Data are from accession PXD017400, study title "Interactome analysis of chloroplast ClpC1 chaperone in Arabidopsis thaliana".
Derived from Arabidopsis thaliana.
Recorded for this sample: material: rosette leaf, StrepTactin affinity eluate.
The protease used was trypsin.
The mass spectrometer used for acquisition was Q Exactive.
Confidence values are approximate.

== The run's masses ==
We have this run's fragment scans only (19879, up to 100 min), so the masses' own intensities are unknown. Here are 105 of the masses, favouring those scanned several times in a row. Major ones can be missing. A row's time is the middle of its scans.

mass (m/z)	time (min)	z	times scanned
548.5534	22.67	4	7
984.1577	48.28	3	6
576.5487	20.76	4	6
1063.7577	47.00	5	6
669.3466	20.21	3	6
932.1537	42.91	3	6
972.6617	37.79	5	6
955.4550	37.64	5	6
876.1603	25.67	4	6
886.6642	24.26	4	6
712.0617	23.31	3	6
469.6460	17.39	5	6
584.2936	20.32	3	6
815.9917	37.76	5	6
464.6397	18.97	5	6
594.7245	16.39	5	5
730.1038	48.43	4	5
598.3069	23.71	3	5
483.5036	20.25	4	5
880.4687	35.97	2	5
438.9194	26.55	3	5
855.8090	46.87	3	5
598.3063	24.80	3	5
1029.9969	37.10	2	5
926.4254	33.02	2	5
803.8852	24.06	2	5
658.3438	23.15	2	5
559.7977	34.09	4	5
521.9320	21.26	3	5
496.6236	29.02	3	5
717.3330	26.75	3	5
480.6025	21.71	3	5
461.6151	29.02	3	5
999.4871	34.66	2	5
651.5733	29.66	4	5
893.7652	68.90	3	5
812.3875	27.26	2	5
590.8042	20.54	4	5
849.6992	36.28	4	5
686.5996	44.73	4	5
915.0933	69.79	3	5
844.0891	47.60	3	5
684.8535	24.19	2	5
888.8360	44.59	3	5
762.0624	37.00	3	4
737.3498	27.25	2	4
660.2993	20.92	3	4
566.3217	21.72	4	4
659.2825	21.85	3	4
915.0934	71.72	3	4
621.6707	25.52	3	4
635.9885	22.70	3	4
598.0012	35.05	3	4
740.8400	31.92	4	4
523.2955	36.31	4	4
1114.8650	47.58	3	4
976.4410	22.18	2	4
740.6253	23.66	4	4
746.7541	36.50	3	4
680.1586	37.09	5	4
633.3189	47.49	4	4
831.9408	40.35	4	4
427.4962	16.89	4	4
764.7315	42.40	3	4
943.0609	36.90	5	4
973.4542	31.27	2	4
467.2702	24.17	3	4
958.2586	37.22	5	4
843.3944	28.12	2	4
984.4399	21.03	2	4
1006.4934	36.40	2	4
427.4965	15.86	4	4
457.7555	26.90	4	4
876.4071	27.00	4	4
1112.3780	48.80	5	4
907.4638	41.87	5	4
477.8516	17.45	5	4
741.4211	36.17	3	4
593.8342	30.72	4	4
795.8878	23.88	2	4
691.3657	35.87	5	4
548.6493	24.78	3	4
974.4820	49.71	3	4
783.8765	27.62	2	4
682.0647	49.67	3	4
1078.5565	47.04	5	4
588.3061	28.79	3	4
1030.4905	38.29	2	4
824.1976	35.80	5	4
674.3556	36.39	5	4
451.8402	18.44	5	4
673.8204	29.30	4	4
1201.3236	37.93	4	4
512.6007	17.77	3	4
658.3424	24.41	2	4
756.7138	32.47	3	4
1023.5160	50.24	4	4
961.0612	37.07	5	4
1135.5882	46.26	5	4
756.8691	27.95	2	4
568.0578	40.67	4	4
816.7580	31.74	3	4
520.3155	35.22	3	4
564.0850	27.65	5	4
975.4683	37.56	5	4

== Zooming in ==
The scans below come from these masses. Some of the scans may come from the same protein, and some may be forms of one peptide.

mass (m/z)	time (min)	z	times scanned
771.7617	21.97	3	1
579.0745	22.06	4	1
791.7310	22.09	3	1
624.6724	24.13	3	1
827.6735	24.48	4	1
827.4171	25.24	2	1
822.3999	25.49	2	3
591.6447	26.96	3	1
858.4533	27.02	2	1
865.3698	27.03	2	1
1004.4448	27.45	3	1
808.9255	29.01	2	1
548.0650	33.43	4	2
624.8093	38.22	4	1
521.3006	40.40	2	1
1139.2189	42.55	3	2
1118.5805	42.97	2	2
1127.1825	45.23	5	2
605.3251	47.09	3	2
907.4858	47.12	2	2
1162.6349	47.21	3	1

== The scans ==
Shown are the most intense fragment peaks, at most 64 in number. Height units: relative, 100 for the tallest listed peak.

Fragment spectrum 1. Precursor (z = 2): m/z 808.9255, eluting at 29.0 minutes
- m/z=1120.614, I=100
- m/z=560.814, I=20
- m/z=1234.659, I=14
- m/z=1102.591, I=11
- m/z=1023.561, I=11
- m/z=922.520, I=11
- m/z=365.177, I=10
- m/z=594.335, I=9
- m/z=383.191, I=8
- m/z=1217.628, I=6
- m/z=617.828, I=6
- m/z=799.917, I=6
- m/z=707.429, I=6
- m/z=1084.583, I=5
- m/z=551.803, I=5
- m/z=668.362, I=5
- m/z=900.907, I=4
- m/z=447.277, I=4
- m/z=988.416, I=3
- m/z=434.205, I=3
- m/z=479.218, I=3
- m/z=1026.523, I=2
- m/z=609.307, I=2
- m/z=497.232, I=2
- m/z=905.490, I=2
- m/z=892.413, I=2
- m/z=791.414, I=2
Annotation: y5 (594.335) | y6 (707.429) | y8 (922.520) | y9 (1023.561) | y10 (1120.614) | y10^2 (560.814) | y11 (1234.659) | y11^2 (617.828) | y12^2 (668.362) | b4 (383.191) | b5 (497.232) | y8-NH3 (905.490) | y10-H2O (1102.591) | y10-H2O^2 (551.803) | y11-NH3 (1217.628) | y11-NH3^2 (609.307) | b4-H2O (365.177) | b5-H2O (479.218) | b9-H2O (892.413) | prec-H2O^2 (799.917)
Match: (-17.03)-QAVTNPTNTIFGSKR
Confidence: 0.99

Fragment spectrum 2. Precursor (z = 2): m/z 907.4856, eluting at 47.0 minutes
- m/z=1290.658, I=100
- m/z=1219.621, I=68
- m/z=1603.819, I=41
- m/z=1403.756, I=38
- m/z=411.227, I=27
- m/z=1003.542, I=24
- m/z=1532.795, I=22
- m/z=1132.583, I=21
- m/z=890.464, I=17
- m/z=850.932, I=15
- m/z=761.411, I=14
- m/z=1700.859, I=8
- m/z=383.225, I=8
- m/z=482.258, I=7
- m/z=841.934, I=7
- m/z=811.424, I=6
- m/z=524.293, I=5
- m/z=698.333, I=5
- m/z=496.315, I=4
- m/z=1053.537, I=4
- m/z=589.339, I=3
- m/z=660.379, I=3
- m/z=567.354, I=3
Annotation: y5 (589.339) | y6 (660.379) | y7 (761.411) | y8 (890.464) | y9 (1003.542) | y10 (1132.583) | y11 (1219.621) | y12 (1290.658) | y13 (1403.756) | y14 (1532.795) | y15 (1603.819) | y16 (1700.859) | y16^2 (850.932) | b4 (411.227) | b8 (811.424) | b10 (1053.537) | y16-H2O^2 (841.934)
Match: IPAEIASEIETAVSDLR
Confidence: 0.99

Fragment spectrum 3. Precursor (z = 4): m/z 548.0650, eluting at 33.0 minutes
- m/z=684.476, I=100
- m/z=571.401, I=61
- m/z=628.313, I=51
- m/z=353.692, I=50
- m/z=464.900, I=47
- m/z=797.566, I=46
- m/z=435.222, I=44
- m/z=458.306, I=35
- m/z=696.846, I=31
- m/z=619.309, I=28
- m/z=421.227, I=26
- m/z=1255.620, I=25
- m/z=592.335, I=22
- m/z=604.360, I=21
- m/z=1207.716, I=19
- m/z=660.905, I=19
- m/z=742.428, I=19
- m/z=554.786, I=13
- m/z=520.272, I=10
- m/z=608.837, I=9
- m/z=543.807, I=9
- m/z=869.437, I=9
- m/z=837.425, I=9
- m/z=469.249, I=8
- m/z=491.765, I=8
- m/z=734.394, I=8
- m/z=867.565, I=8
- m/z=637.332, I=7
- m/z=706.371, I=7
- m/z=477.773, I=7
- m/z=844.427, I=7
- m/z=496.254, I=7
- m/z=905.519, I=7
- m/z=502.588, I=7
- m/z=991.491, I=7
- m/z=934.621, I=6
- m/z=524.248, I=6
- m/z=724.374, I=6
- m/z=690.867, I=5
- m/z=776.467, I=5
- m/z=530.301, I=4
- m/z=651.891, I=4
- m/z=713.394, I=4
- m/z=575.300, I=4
Annotation: y3 (496.254) | y10 (1207.716) | y10^2 (604.360) | y11^2 (660.905) | b9 (869.437) | y11-H2O^2 (651.891) | prec-NH3^4 (543.807)
Match: VEGINDVAALSALKKALWYK
Confidence: 0.60

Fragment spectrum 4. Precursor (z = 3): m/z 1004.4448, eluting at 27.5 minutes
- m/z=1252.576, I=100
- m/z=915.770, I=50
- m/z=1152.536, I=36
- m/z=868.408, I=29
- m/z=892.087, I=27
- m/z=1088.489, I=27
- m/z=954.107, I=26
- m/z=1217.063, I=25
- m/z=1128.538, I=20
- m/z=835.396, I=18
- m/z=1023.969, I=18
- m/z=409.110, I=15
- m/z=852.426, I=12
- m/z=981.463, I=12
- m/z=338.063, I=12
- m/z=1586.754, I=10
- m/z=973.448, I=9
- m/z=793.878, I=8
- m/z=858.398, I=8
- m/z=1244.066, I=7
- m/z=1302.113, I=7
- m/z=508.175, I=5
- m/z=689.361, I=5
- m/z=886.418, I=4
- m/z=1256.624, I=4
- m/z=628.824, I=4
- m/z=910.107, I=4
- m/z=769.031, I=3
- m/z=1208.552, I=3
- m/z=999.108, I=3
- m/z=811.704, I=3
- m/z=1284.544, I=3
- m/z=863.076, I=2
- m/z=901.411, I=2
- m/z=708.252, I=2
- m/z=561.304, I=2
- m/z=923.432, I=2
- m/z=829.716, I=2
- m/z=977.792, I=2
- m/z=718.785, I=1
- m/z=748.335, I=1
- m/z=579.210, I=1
Annotation: y5 (561.304) | y6 (689.361) | y7 (852.426) | y8 (981.463) | y9 (1128.538) | y10 (1256.624) | y10^2 (628.824) | y14 (1586.754) | y14^2 (793.878) | y15^2 (858.398) | y17^2 (973.448) | y18^2 (1023.969) | y19^2 (1088.489) | y20^2 (1152.536) | y21^2 (1217.063) | y22^2 (1252.576) | y23^2 (1302.113) | y24^3 (892.087) | y25^3 (915.770) | y26^3 (954.107) | b3 (338.063) | b4 (409.110) | b5 (508.175) | b6 (579.210) | b7 (708.252) | y7-NH3 (835.396) | y21-NH3^2 (1208.552) | y22-NH3^2 (1244.066)
Match: C(+47.98)DAAVAEKETTEEGSGEKFEYQAEVSR
Confidence: 0.85

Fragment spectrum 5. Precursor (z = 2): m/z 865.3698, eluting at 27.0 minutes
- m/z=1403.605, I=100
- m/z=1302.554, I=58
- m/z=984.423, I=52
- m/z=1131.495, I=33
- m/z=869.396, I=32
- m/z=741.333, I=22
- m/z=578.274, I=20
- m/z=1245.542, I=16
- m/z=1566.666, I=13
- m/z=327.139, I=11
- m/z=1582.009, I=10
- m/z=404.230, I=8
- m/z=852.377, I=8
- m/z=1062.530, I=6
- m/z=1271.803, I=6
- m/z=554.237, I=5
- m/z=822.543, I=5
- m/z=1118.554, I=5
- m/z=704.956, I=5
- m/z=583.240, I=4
Annotation: y3 (404.230) | y4 (578.274) | y5 (741.333) | y6 (869.396) | y7 (984.423) | y8 (1131.495) | y9 (1245.542) | y10 (1302.554) | y11 (1403.605) | y12 (1566.666) | b2 (327.139) | y6-NH3 (852.377)
Match: YYTGNFDQYC(+71.04)QTR
Confidence: 0.90

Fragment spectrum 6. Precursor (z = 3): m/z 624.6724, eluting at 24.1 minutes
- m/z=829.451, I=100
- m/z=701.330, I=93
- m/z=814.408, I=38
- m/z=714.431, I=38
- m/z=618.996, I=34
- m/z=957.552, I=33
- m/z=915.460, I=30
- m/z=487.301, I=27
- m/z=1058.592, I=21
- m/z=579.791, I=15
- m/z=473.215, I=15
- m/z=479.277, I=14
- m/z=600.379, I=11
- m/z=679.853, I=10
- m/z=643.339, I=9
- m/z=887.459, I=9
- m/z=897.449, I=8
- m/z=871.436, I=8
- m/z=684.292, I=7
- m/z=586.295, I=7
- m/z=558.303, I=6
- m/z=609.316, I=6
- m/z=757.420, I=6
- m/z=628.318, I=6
Annotation: y4 (487.301) | y5 (600.379) | y6 (714.431) | y7 (829.451) | y8 (957.552) | y8^2 (479.277) | y9 (1058.592) | y13^2 (757.420) | b4 (473.215) | b5 (586.295) | b6 (701.330) | b7 (814.408) | b8 (915.460) | b10^2 (579.791) | b6-NH3 (684.292) | b8-H2O (897.449) | a5 (558.303) | a8 (887.459) | prec-NH3^3 (618.996)
Match: RSDNIDLTKDNLALQR
Confidence: 0.99

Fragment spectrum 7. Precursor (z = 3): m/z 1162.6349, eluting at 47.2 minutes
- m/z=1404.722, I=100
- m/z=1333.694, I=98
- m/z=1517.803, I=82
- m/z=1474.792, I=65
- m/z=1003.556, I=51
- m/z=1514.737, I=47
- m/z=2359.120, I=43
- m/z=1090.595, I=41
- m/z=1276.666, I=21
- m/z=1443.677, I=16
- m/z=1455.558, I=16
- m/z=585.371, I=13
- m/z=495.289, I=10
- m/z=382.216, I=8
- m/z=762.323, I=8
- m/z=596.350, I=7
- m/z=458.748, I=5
Annotation: y5 (585.371) | y9 (1003.556) | y10 (1090.595) | y11 (1276.666) | y12 (1333.694) | y13 (1404.722) | y14 (1517.803) | b16 (1474.792) | int. PGLNI (495.289)
Match: GPSVAGPEIAKPDIAAPGLNILAGWSPFSSPSLLR
Confidence: 0.60

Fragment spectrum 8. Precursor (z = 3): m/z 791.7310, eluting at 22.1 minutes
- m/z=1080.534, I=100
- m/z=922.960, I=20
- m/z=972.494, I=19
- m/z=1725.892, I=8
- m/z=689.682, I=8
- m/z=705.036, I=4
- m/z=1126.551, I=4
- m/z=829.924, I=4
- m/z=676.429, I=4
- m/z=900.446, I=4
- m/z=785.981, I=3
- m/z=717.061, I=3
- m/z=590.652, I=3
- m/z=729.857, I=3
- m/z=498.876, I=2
Annotation: y11^2 (729.857) | y13^2 (829.924) | y15^2 (922.960) | y16^2 (972.494) | y18^2 (1080.534)
Match: NVSEVADVTLKQEDEQQERR
Confidence: 0.90

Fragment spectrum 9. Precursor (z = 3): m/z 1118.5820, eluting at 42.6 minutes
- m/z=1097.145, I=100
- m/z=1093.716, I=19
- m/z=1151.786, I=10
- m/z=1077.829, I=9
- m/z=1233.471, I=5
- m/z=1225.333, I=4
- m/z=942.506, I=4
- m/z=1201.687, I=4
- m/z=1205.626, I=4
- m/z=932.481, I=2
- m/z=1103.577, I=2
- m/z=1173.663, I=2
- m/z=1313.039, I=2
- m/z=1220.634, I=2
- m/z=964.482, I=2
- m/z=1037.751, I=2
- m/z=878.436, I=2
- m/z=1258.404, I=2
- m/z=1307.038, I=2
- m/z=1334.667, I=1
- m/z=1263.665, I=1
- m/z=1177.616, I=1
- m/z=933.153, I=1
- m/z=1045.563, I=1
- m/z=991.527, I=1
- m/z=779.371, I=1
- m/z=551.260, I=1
Annotation: nothing assigned
Match: no reliable match

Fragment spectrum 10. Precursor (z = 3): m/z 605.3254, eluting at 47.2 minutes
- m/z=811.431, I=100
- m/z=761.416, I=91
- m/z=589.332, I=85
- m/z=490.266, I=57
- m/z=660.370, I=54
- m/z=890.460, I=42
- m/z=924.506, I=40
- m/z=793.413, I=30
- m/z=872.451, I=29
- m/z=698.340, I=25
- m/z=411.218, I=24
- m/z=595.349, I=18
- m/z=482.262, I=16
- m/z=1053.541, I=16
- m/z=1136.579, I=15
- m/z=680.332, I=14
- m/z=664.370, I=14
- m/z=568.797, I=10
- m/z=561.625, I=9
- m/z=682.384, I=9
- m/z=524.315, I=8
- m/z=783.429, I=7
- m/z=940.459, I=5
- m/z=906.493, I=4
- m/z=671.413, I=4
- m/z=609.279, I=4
The same neutral mass as scan 2, in a different charge state and at about the same time. Shared peaks include that scan's b4, b8, b10, y5, y6, y7 and y8.
Annotation: y4 (490.266) | y5 (589.332) | y6 (660.370) | y7 (761.416) | y8 (890.460) | b4 (411.218) | b5 (524.315) | b6 (595.349) | b7 (682.384) | b8 (811.431) | b9 (924.506) | b10 (1053.541) | y8-H2O (872.451) | b7-H2O (664.370) | b8-H2O (793.413) | b9-H2O (906.493) | b11-H2O (1136.579) | a8 (783.429) | int. PAEIA (482.262)
Match: IPAEIASEIETAVSDLR
Confidence: 0.98

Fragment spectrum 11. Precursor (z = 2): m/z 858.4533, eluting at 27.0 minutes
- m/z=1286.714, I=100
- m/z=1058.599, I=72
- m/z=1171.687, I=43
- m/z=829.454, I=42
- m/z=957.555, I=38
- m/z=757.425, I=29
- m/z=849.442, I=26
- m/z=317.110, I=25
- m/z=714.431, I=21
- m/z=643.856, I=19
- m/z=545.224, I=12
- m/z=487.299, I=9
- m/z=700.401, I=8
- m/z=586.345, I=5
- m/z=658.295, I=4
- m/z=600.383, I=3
Relative to scan 6, the neutral mass is about 156.10 Da lighter. Shared peaks include that scan's y4, y5, y6, y7, y8, y9 and y13^2. Moved by the same mass: scan 6's b4 to 317.110 (b3 here), b6 to 545.224 (b5 here), b7 to 658.295 (b6 here).
Annotation: y4 (487.299) | y5 (600.383) | y6 (714.431) | y7 (829.454) | y8 (957.555) | y9 (1058.599) | y10 (1171.687) | y10^2 (586.345) | y11 (1286.714) | y11^2 (643.856) | y12^2 (700.401) | y13^2 (757.425) | b3 (317.110) | b5 (545.224) | b6 (658.295) | prec-H2O^2 (849.442)
Match: SDNIDLTKDNLALQR
Confidence: 0.99

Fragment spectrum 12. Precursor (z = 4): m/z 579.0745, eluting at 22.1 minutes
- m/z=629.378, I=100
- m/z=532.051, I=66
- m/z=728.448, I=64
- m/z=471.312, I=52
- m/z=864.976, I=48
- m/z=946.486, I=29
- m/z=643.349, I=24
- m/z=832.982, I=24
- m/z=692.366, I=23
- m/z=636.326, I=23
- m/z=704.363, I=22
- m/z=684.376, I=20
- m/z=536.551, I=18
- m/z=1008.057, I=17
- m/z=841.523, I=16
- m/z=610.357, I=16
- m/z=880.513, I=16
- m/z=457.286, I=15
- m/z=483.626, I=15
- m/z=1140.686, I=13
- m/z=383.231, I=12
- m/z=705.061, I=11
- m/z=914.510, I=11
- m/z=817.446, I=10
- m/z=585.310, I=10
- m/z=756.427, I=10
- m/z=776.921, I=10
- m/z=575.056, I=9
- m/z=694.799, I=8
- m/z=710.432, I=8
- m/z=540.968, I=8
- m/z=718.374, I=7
Annotation: y4 (471.312) | y6 (629.378) | y7 (728.448) | y8 (841.523) | y11 (1140.686) | y16^2 (864.976) | y17^2 (914.510) | y7-H2O (710.432) | y16-CH4SO^2 (832.982) | int. PSVV (383.231)
Match: TTPSVVAM(+15.99)NQKGELLVGTPAKR
Confidence: 0.90

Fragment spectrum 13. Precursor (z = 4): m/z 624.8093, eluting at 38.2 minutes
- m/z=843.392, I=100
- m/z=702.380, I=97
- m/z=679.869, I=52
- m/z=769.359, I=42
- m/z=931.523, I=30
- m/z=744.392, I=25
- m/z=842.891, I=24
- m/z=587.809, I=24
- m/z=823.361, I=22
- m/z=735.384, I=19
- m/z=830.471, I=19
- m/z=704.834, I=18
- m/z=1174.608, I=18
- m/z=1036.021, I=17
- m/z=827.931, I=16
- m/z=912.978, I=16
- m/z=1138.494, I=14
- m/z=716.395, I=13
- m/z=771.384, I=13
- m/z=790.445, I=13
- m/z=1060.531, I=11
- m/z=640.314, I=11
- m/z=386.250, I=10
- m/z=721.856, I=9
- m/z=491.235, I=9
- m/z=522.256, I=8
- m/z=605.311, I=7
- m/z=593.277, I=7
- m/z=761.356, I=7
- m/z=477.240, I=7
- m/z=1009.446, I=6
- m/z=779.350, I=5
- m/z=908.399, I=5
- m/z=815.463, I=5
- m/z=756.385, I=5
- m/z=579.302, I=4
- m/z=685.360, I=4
Annotation: y5 (702.380) | y6 (830.471) | y7 (931.523) | y9 (1174.608) | y9^2 (587.809) | y11^2 (679.869) | y12^2 (744.392) | b4 (522.256) | b6 (823.361) | b7 (1009.446) | b8 (1138.494) | y5-NH3 (685.360) | y9-NH3^2 (579.302) | y12-H2O^2 (735.384) | int. KYWD (593.277)
Match: TEKYWDWELANETKPLWMR
Confidence: 0.99

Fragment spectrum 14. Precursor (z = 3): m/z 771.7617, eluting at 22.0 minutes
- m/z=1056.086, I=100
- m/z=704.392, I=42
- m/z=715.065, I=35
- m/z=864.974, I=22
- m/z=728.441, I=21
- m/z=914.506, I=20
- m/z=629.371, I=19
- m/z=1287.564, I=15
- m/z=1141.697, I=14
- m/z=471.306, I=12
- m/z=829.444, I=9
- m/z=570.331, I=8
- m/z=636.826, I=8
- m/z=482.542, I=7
The same neutral mass as scan 12, in a different charge state and at about the same time. Shared peaks include that scan's y4, y6, y7, y16^2 and y17^2.
Annotation: y4 (471.306) | y6 (629.371) | y7 (728.441) | y16^2 (864.974) | y17^2 (914.506) | y20^2 (1056.086) | y20^3 (704.392)
Match: TTPSVVAM(+15.99)NQKGELLVGTPAKR
Confidence: 0.90

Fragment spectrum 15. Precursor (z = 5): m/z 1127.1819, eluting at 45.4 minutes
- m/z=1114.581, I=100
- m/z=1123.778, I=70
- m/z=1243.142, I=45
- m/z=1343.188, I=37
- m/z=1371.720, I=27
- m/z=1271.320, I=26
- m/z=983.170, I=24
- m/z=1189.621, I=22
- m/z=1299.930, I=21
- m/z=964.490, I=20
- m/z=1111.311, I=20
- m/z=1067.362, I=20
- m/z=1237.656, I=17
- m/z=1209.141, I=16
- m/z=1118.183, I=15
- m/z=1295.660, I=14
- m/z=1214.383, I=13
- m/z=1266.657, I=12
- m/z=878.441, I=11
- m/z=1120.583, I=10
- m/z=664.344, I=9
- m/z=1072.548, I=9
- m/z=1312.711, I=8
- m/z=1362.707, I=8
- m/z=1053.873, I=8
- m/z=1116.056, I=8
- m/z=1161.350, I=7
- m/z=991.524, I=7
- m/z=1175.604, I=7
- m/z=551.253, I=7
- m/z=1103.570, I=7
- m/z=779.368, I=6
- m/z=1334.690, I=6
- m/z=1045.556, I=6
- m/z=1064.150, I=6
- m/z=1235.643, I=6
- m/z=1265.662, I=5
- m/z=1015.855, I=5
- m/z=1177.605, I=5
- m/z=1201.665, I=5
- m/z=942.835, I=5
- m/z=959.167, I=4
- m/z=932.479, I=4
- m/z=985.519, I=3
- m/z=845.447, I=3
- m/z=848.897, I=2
Annotation: nothing assigned
Match: unidentified

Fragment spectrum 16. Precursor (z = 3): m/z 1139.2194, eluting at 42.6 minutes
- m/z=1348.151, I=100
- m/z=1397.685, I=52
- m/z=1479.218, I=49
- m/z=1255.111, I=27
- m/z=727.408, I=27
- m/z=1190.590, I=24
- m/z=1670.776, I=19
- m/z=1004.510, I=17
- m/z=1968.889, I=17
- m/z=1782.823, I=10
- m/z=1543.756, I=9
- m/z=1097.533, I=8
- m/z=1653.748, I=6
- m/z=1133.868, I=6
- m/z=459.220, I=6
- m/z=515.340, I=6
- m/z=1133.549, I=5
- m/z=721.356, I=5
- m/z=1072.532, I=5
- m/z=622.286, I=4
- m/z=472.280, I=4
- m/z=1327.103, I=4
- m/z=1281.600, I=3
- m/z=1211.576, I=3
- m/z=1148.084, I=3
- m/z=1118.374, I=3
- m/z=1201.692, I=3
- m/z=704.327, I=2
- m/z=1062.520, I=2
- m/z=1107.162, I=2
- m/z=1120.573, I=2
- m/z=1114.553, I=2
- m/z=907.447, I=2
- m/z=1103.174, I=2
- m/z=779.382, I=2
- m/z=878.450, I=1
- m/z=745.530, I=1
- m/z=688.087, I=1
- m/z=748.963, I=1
Annotation: y6 (727.408) | y9 (1072.532) | y17^2 (1004.510) | y19^2 (1097.533) | y21^2 (1190.590) | y22^2 (1255.111) | y23^2 (1348.151) | y24^2 (1397.685) | y25^2 (1479.218) | b4 (459.220) | b5 (622.286) | b6 (721.356) | b6-NH3 (704.327) | prec-NH3^3 (1133.549)
Match: SDKQYVWESVADSSSYLIREETDPDNILR
Confidence: 0.90

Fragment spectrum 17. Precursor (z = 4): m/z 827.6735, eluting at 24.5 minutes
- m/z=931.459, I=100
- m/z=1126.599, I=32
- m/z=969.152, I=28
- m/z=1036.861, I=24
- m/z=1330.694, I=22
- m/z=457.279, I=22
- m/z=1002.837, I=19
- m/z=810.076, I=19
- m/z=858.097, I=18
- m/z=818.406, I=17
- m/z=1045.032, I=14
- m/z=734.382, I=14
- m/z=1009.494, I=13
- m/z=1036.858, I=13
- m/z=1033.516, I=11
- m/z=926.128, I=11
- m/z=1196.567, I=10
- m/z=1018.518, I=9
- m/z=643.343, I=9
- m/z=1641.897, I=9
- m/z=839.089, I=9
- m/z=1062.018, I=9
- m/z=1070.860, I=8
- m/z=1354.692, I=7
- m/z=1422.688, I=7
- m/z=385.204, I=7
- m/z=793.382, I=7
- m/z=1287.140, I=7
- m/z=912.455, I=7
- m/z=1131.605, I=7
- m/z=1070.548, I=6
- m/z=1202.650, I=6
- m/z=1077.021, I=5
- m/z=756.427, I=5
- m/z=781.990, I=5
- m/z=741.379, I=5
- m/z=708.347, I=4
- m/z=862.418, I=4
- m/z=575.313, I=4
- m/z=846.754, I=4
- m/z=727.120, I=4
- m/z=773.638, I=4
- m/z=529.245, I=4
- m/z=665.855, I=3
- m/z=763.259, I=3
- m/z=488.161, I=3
Annotation: y5 (575.313) | y9 (1018.518) | y10 (1131.605) | y11 (1202.650) | y13 (1330.694) | y13^2 (665.855) | y14^2 (734.382) | y19^2 (1009.494) | y20^2 (1045.032) | y23^3 (810.076) | y24^3 (839.089) | y25^3 (858.097) | y26^3 (912.455) | y27^3 (931.459) | y28^3 (969.152) | y29^3 (1002.837) | b4-H2O (385.204) | b9-H2O (862.418)
Match: VTTTIGYGSPNKANSYSVHGAALGEKEVEATR
Confidence: 0.90

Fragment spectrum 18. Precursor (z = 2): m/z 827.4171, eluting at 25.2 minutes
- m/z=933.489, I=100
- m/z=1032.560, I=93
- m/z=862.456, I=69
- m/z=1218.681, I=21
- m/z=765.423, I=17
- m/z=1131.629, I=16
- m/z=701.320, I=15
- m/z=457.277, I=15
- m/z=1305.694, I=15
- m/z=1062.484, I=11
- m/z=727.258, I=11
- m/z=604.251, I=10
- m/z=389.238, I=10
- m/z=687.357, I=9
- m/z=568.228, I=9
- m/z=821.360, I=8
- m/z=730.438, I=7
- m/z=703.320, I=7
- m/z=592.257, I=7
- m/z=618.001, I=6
Annotation: y3 (389.238) | y8 (862.456) | y9 (933.489) | y10 (1032.560) | y11 (1131.629) | y13 (1305.694) | y6-NH3 (687.357) | b8-H2O (703.320)
Match: SSSSSSVVAGTDSIEIK
Confidence: 0.90

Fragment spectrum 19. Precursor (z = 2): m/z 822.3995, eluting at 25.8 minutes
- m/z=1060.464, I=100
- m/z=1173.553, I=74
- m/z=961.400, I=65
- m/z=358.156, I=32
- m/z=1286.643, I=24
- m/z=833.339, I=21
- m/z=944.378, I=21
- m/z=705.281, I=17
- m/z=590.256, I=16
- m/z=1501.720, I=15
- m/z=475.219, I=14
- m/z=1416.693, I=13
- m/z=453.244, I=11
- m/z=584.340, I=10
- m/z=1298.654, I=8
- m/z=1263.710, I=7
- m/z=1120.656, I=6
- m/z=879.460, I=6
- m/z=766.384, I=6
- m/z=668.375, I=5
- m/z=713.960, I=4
Annotation: y5 (475.219) | y6 (590.256) | y7 (705.281) | y8 (833.339) | y9 (961.400) | y10 (1060.464) | y11 (1173.553) | y12 (1286.643) | b3 (358.156) | b5 (584.340) | y9-NH3 (944.378)
Match: EVEILVQQDDGGGER
Confidence: 0.99

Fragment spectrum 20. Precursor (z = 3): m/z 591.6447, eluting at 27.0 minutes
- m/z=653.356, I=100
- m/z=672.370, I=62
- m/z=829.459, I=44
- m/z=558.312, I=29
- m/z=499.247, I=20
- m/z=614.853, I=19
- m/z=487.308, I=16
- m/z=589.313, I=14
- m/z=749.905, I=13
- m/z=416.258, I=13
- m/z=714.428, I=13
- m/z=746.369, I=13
Compared with scan 11, this peptide measures about 57.02 Da heavier. Recurring here: scan 11's y4, y6 and y7. Moved by the same mass, divided by the ion's charge: that scan's y10^2 to 614.853, y11^2 to 672.370.
Annotation: y3 (416.258) | y4 (487.308) | y6 (714.428) | y7 (829.459) | y9^2 (558.312) | y10^2 (614.853) | y11^2 (672.370)
Match: SDNIDLTK(+57.02)DNLALQR
Confidence: 0.70

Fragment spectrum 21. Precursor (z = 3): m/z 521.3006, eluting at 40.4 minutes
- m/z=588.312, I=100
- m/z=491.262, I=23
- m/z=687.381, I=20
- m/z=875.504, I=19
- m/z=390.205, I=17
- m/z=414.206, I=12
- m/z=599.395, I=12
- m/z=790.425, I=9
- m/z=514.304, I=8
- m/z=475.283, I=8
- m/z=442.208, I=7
Annotation: y4 (491.262) | y5 (588.312) | y6 (687.381) | b5 (599.395) | b7 (875.504) | int. PTGW (442.208)
Match: LKLPFFEVPTGWK
Confidence: 0.90

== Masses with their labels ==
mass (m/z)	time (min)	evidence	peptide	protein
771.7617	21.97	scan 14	TTPSVVAM(+15.99)NQKGELLVGTPAKR	HSP70-9
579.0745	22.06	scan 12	TTPSVVAM(+15.99)NQKGELLVGTPAKR	HSP70-9
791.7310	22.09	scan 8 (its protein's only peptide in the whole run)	NVSEVADVTLKQEDEQQERR	FUM2 (rests on one peptide)
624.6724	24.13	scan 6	RSDNIDLTKDNLALQR	HSP70-9
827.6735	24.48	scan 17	VTTTIGYGSPNKANSYSVHGAALGEKEVEATR	TKL-1 (or a close relative)
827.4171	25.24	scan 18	SSSSSSVVAGTDSIEIK	PGMP
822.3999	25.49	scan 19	EVEILVQQDDGGGER	ABCF1
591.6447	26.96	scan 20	SDNIDLTK(+57.02)DNLALQR (uncertain)	HSP70-9, if the peptide is right
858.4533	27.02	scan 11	SDNIDLTKDNLALQR	HSP70-9
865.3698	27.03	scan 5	YYTGNFDQYC(+71.04)QTR	ABCF1
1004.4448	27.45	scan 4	C(+47.98)DAAVAEKETTEEGSGEKFEYQAEVSR	HSP90-5
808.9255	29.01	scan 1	(-17.03)-QAVTNPTNTIFGSKR	HSP70-9
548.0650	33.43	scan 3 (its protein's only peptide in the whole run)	VEGINDVAALSALKKALWYK (uncertain)	At3g32092 (Q6NM08), if the peptide is right (rests on one peptide)
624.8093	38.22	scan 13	TEKYWDWELANETKPLWMR	HSP90-5
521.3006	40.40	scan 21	LKLPFFEVPTGWK	PGMP
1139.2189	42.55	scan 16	SDKQYVWESVADSSSYLIREETDPDNILR	HSP90-5
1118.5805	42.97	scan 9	unassigned	-
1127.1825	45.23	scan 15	unassigned	-
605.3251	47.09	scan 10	IPAEIASEIETAVSDLR	HSP70-9
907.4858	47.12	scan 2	IPAEIASEIETAVSDLR	HSP70-9
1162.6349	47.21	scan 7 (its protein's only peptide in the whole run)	GPSVAGPEIAKPDIAAPGLNILAGWSPFSSPSLLR (uncertain)	SBTI1.1, if the peptide is right (rests on one peptide)

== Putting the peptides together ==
- Scans 1, 2, 6, 10, 11, 12 and 14: 5 peptides of Heat shock 70 kDa protein 9, mitochondrial (HSP70-9, Q8GUM2). These scans cover residues 85-121, 290-305 and 601-617 of its 682 residues. Scan 20 may belong here too.
- Scans 4, 13 and 16: 3 peptides of Heat shock protein 90-5, chloroplastic (HSP90-5, Q9SIF2). These scans cover residues 61-87, 220-248 and 320-338 of its 780 residues.
- Scans 5 and 19: 2 peptides of ABC transporter F family member 1 (ABCF1, Q9FJH6). These scans cover residues 158-172 and 289-301 of its 595 residues.
- Scans 18 and 21: 2 peptides of Phosphoglucomutase, chloroplastic (PGMP, Q9SCY0). These scans cover residues 54-70 and 405-417 of its 623 residues.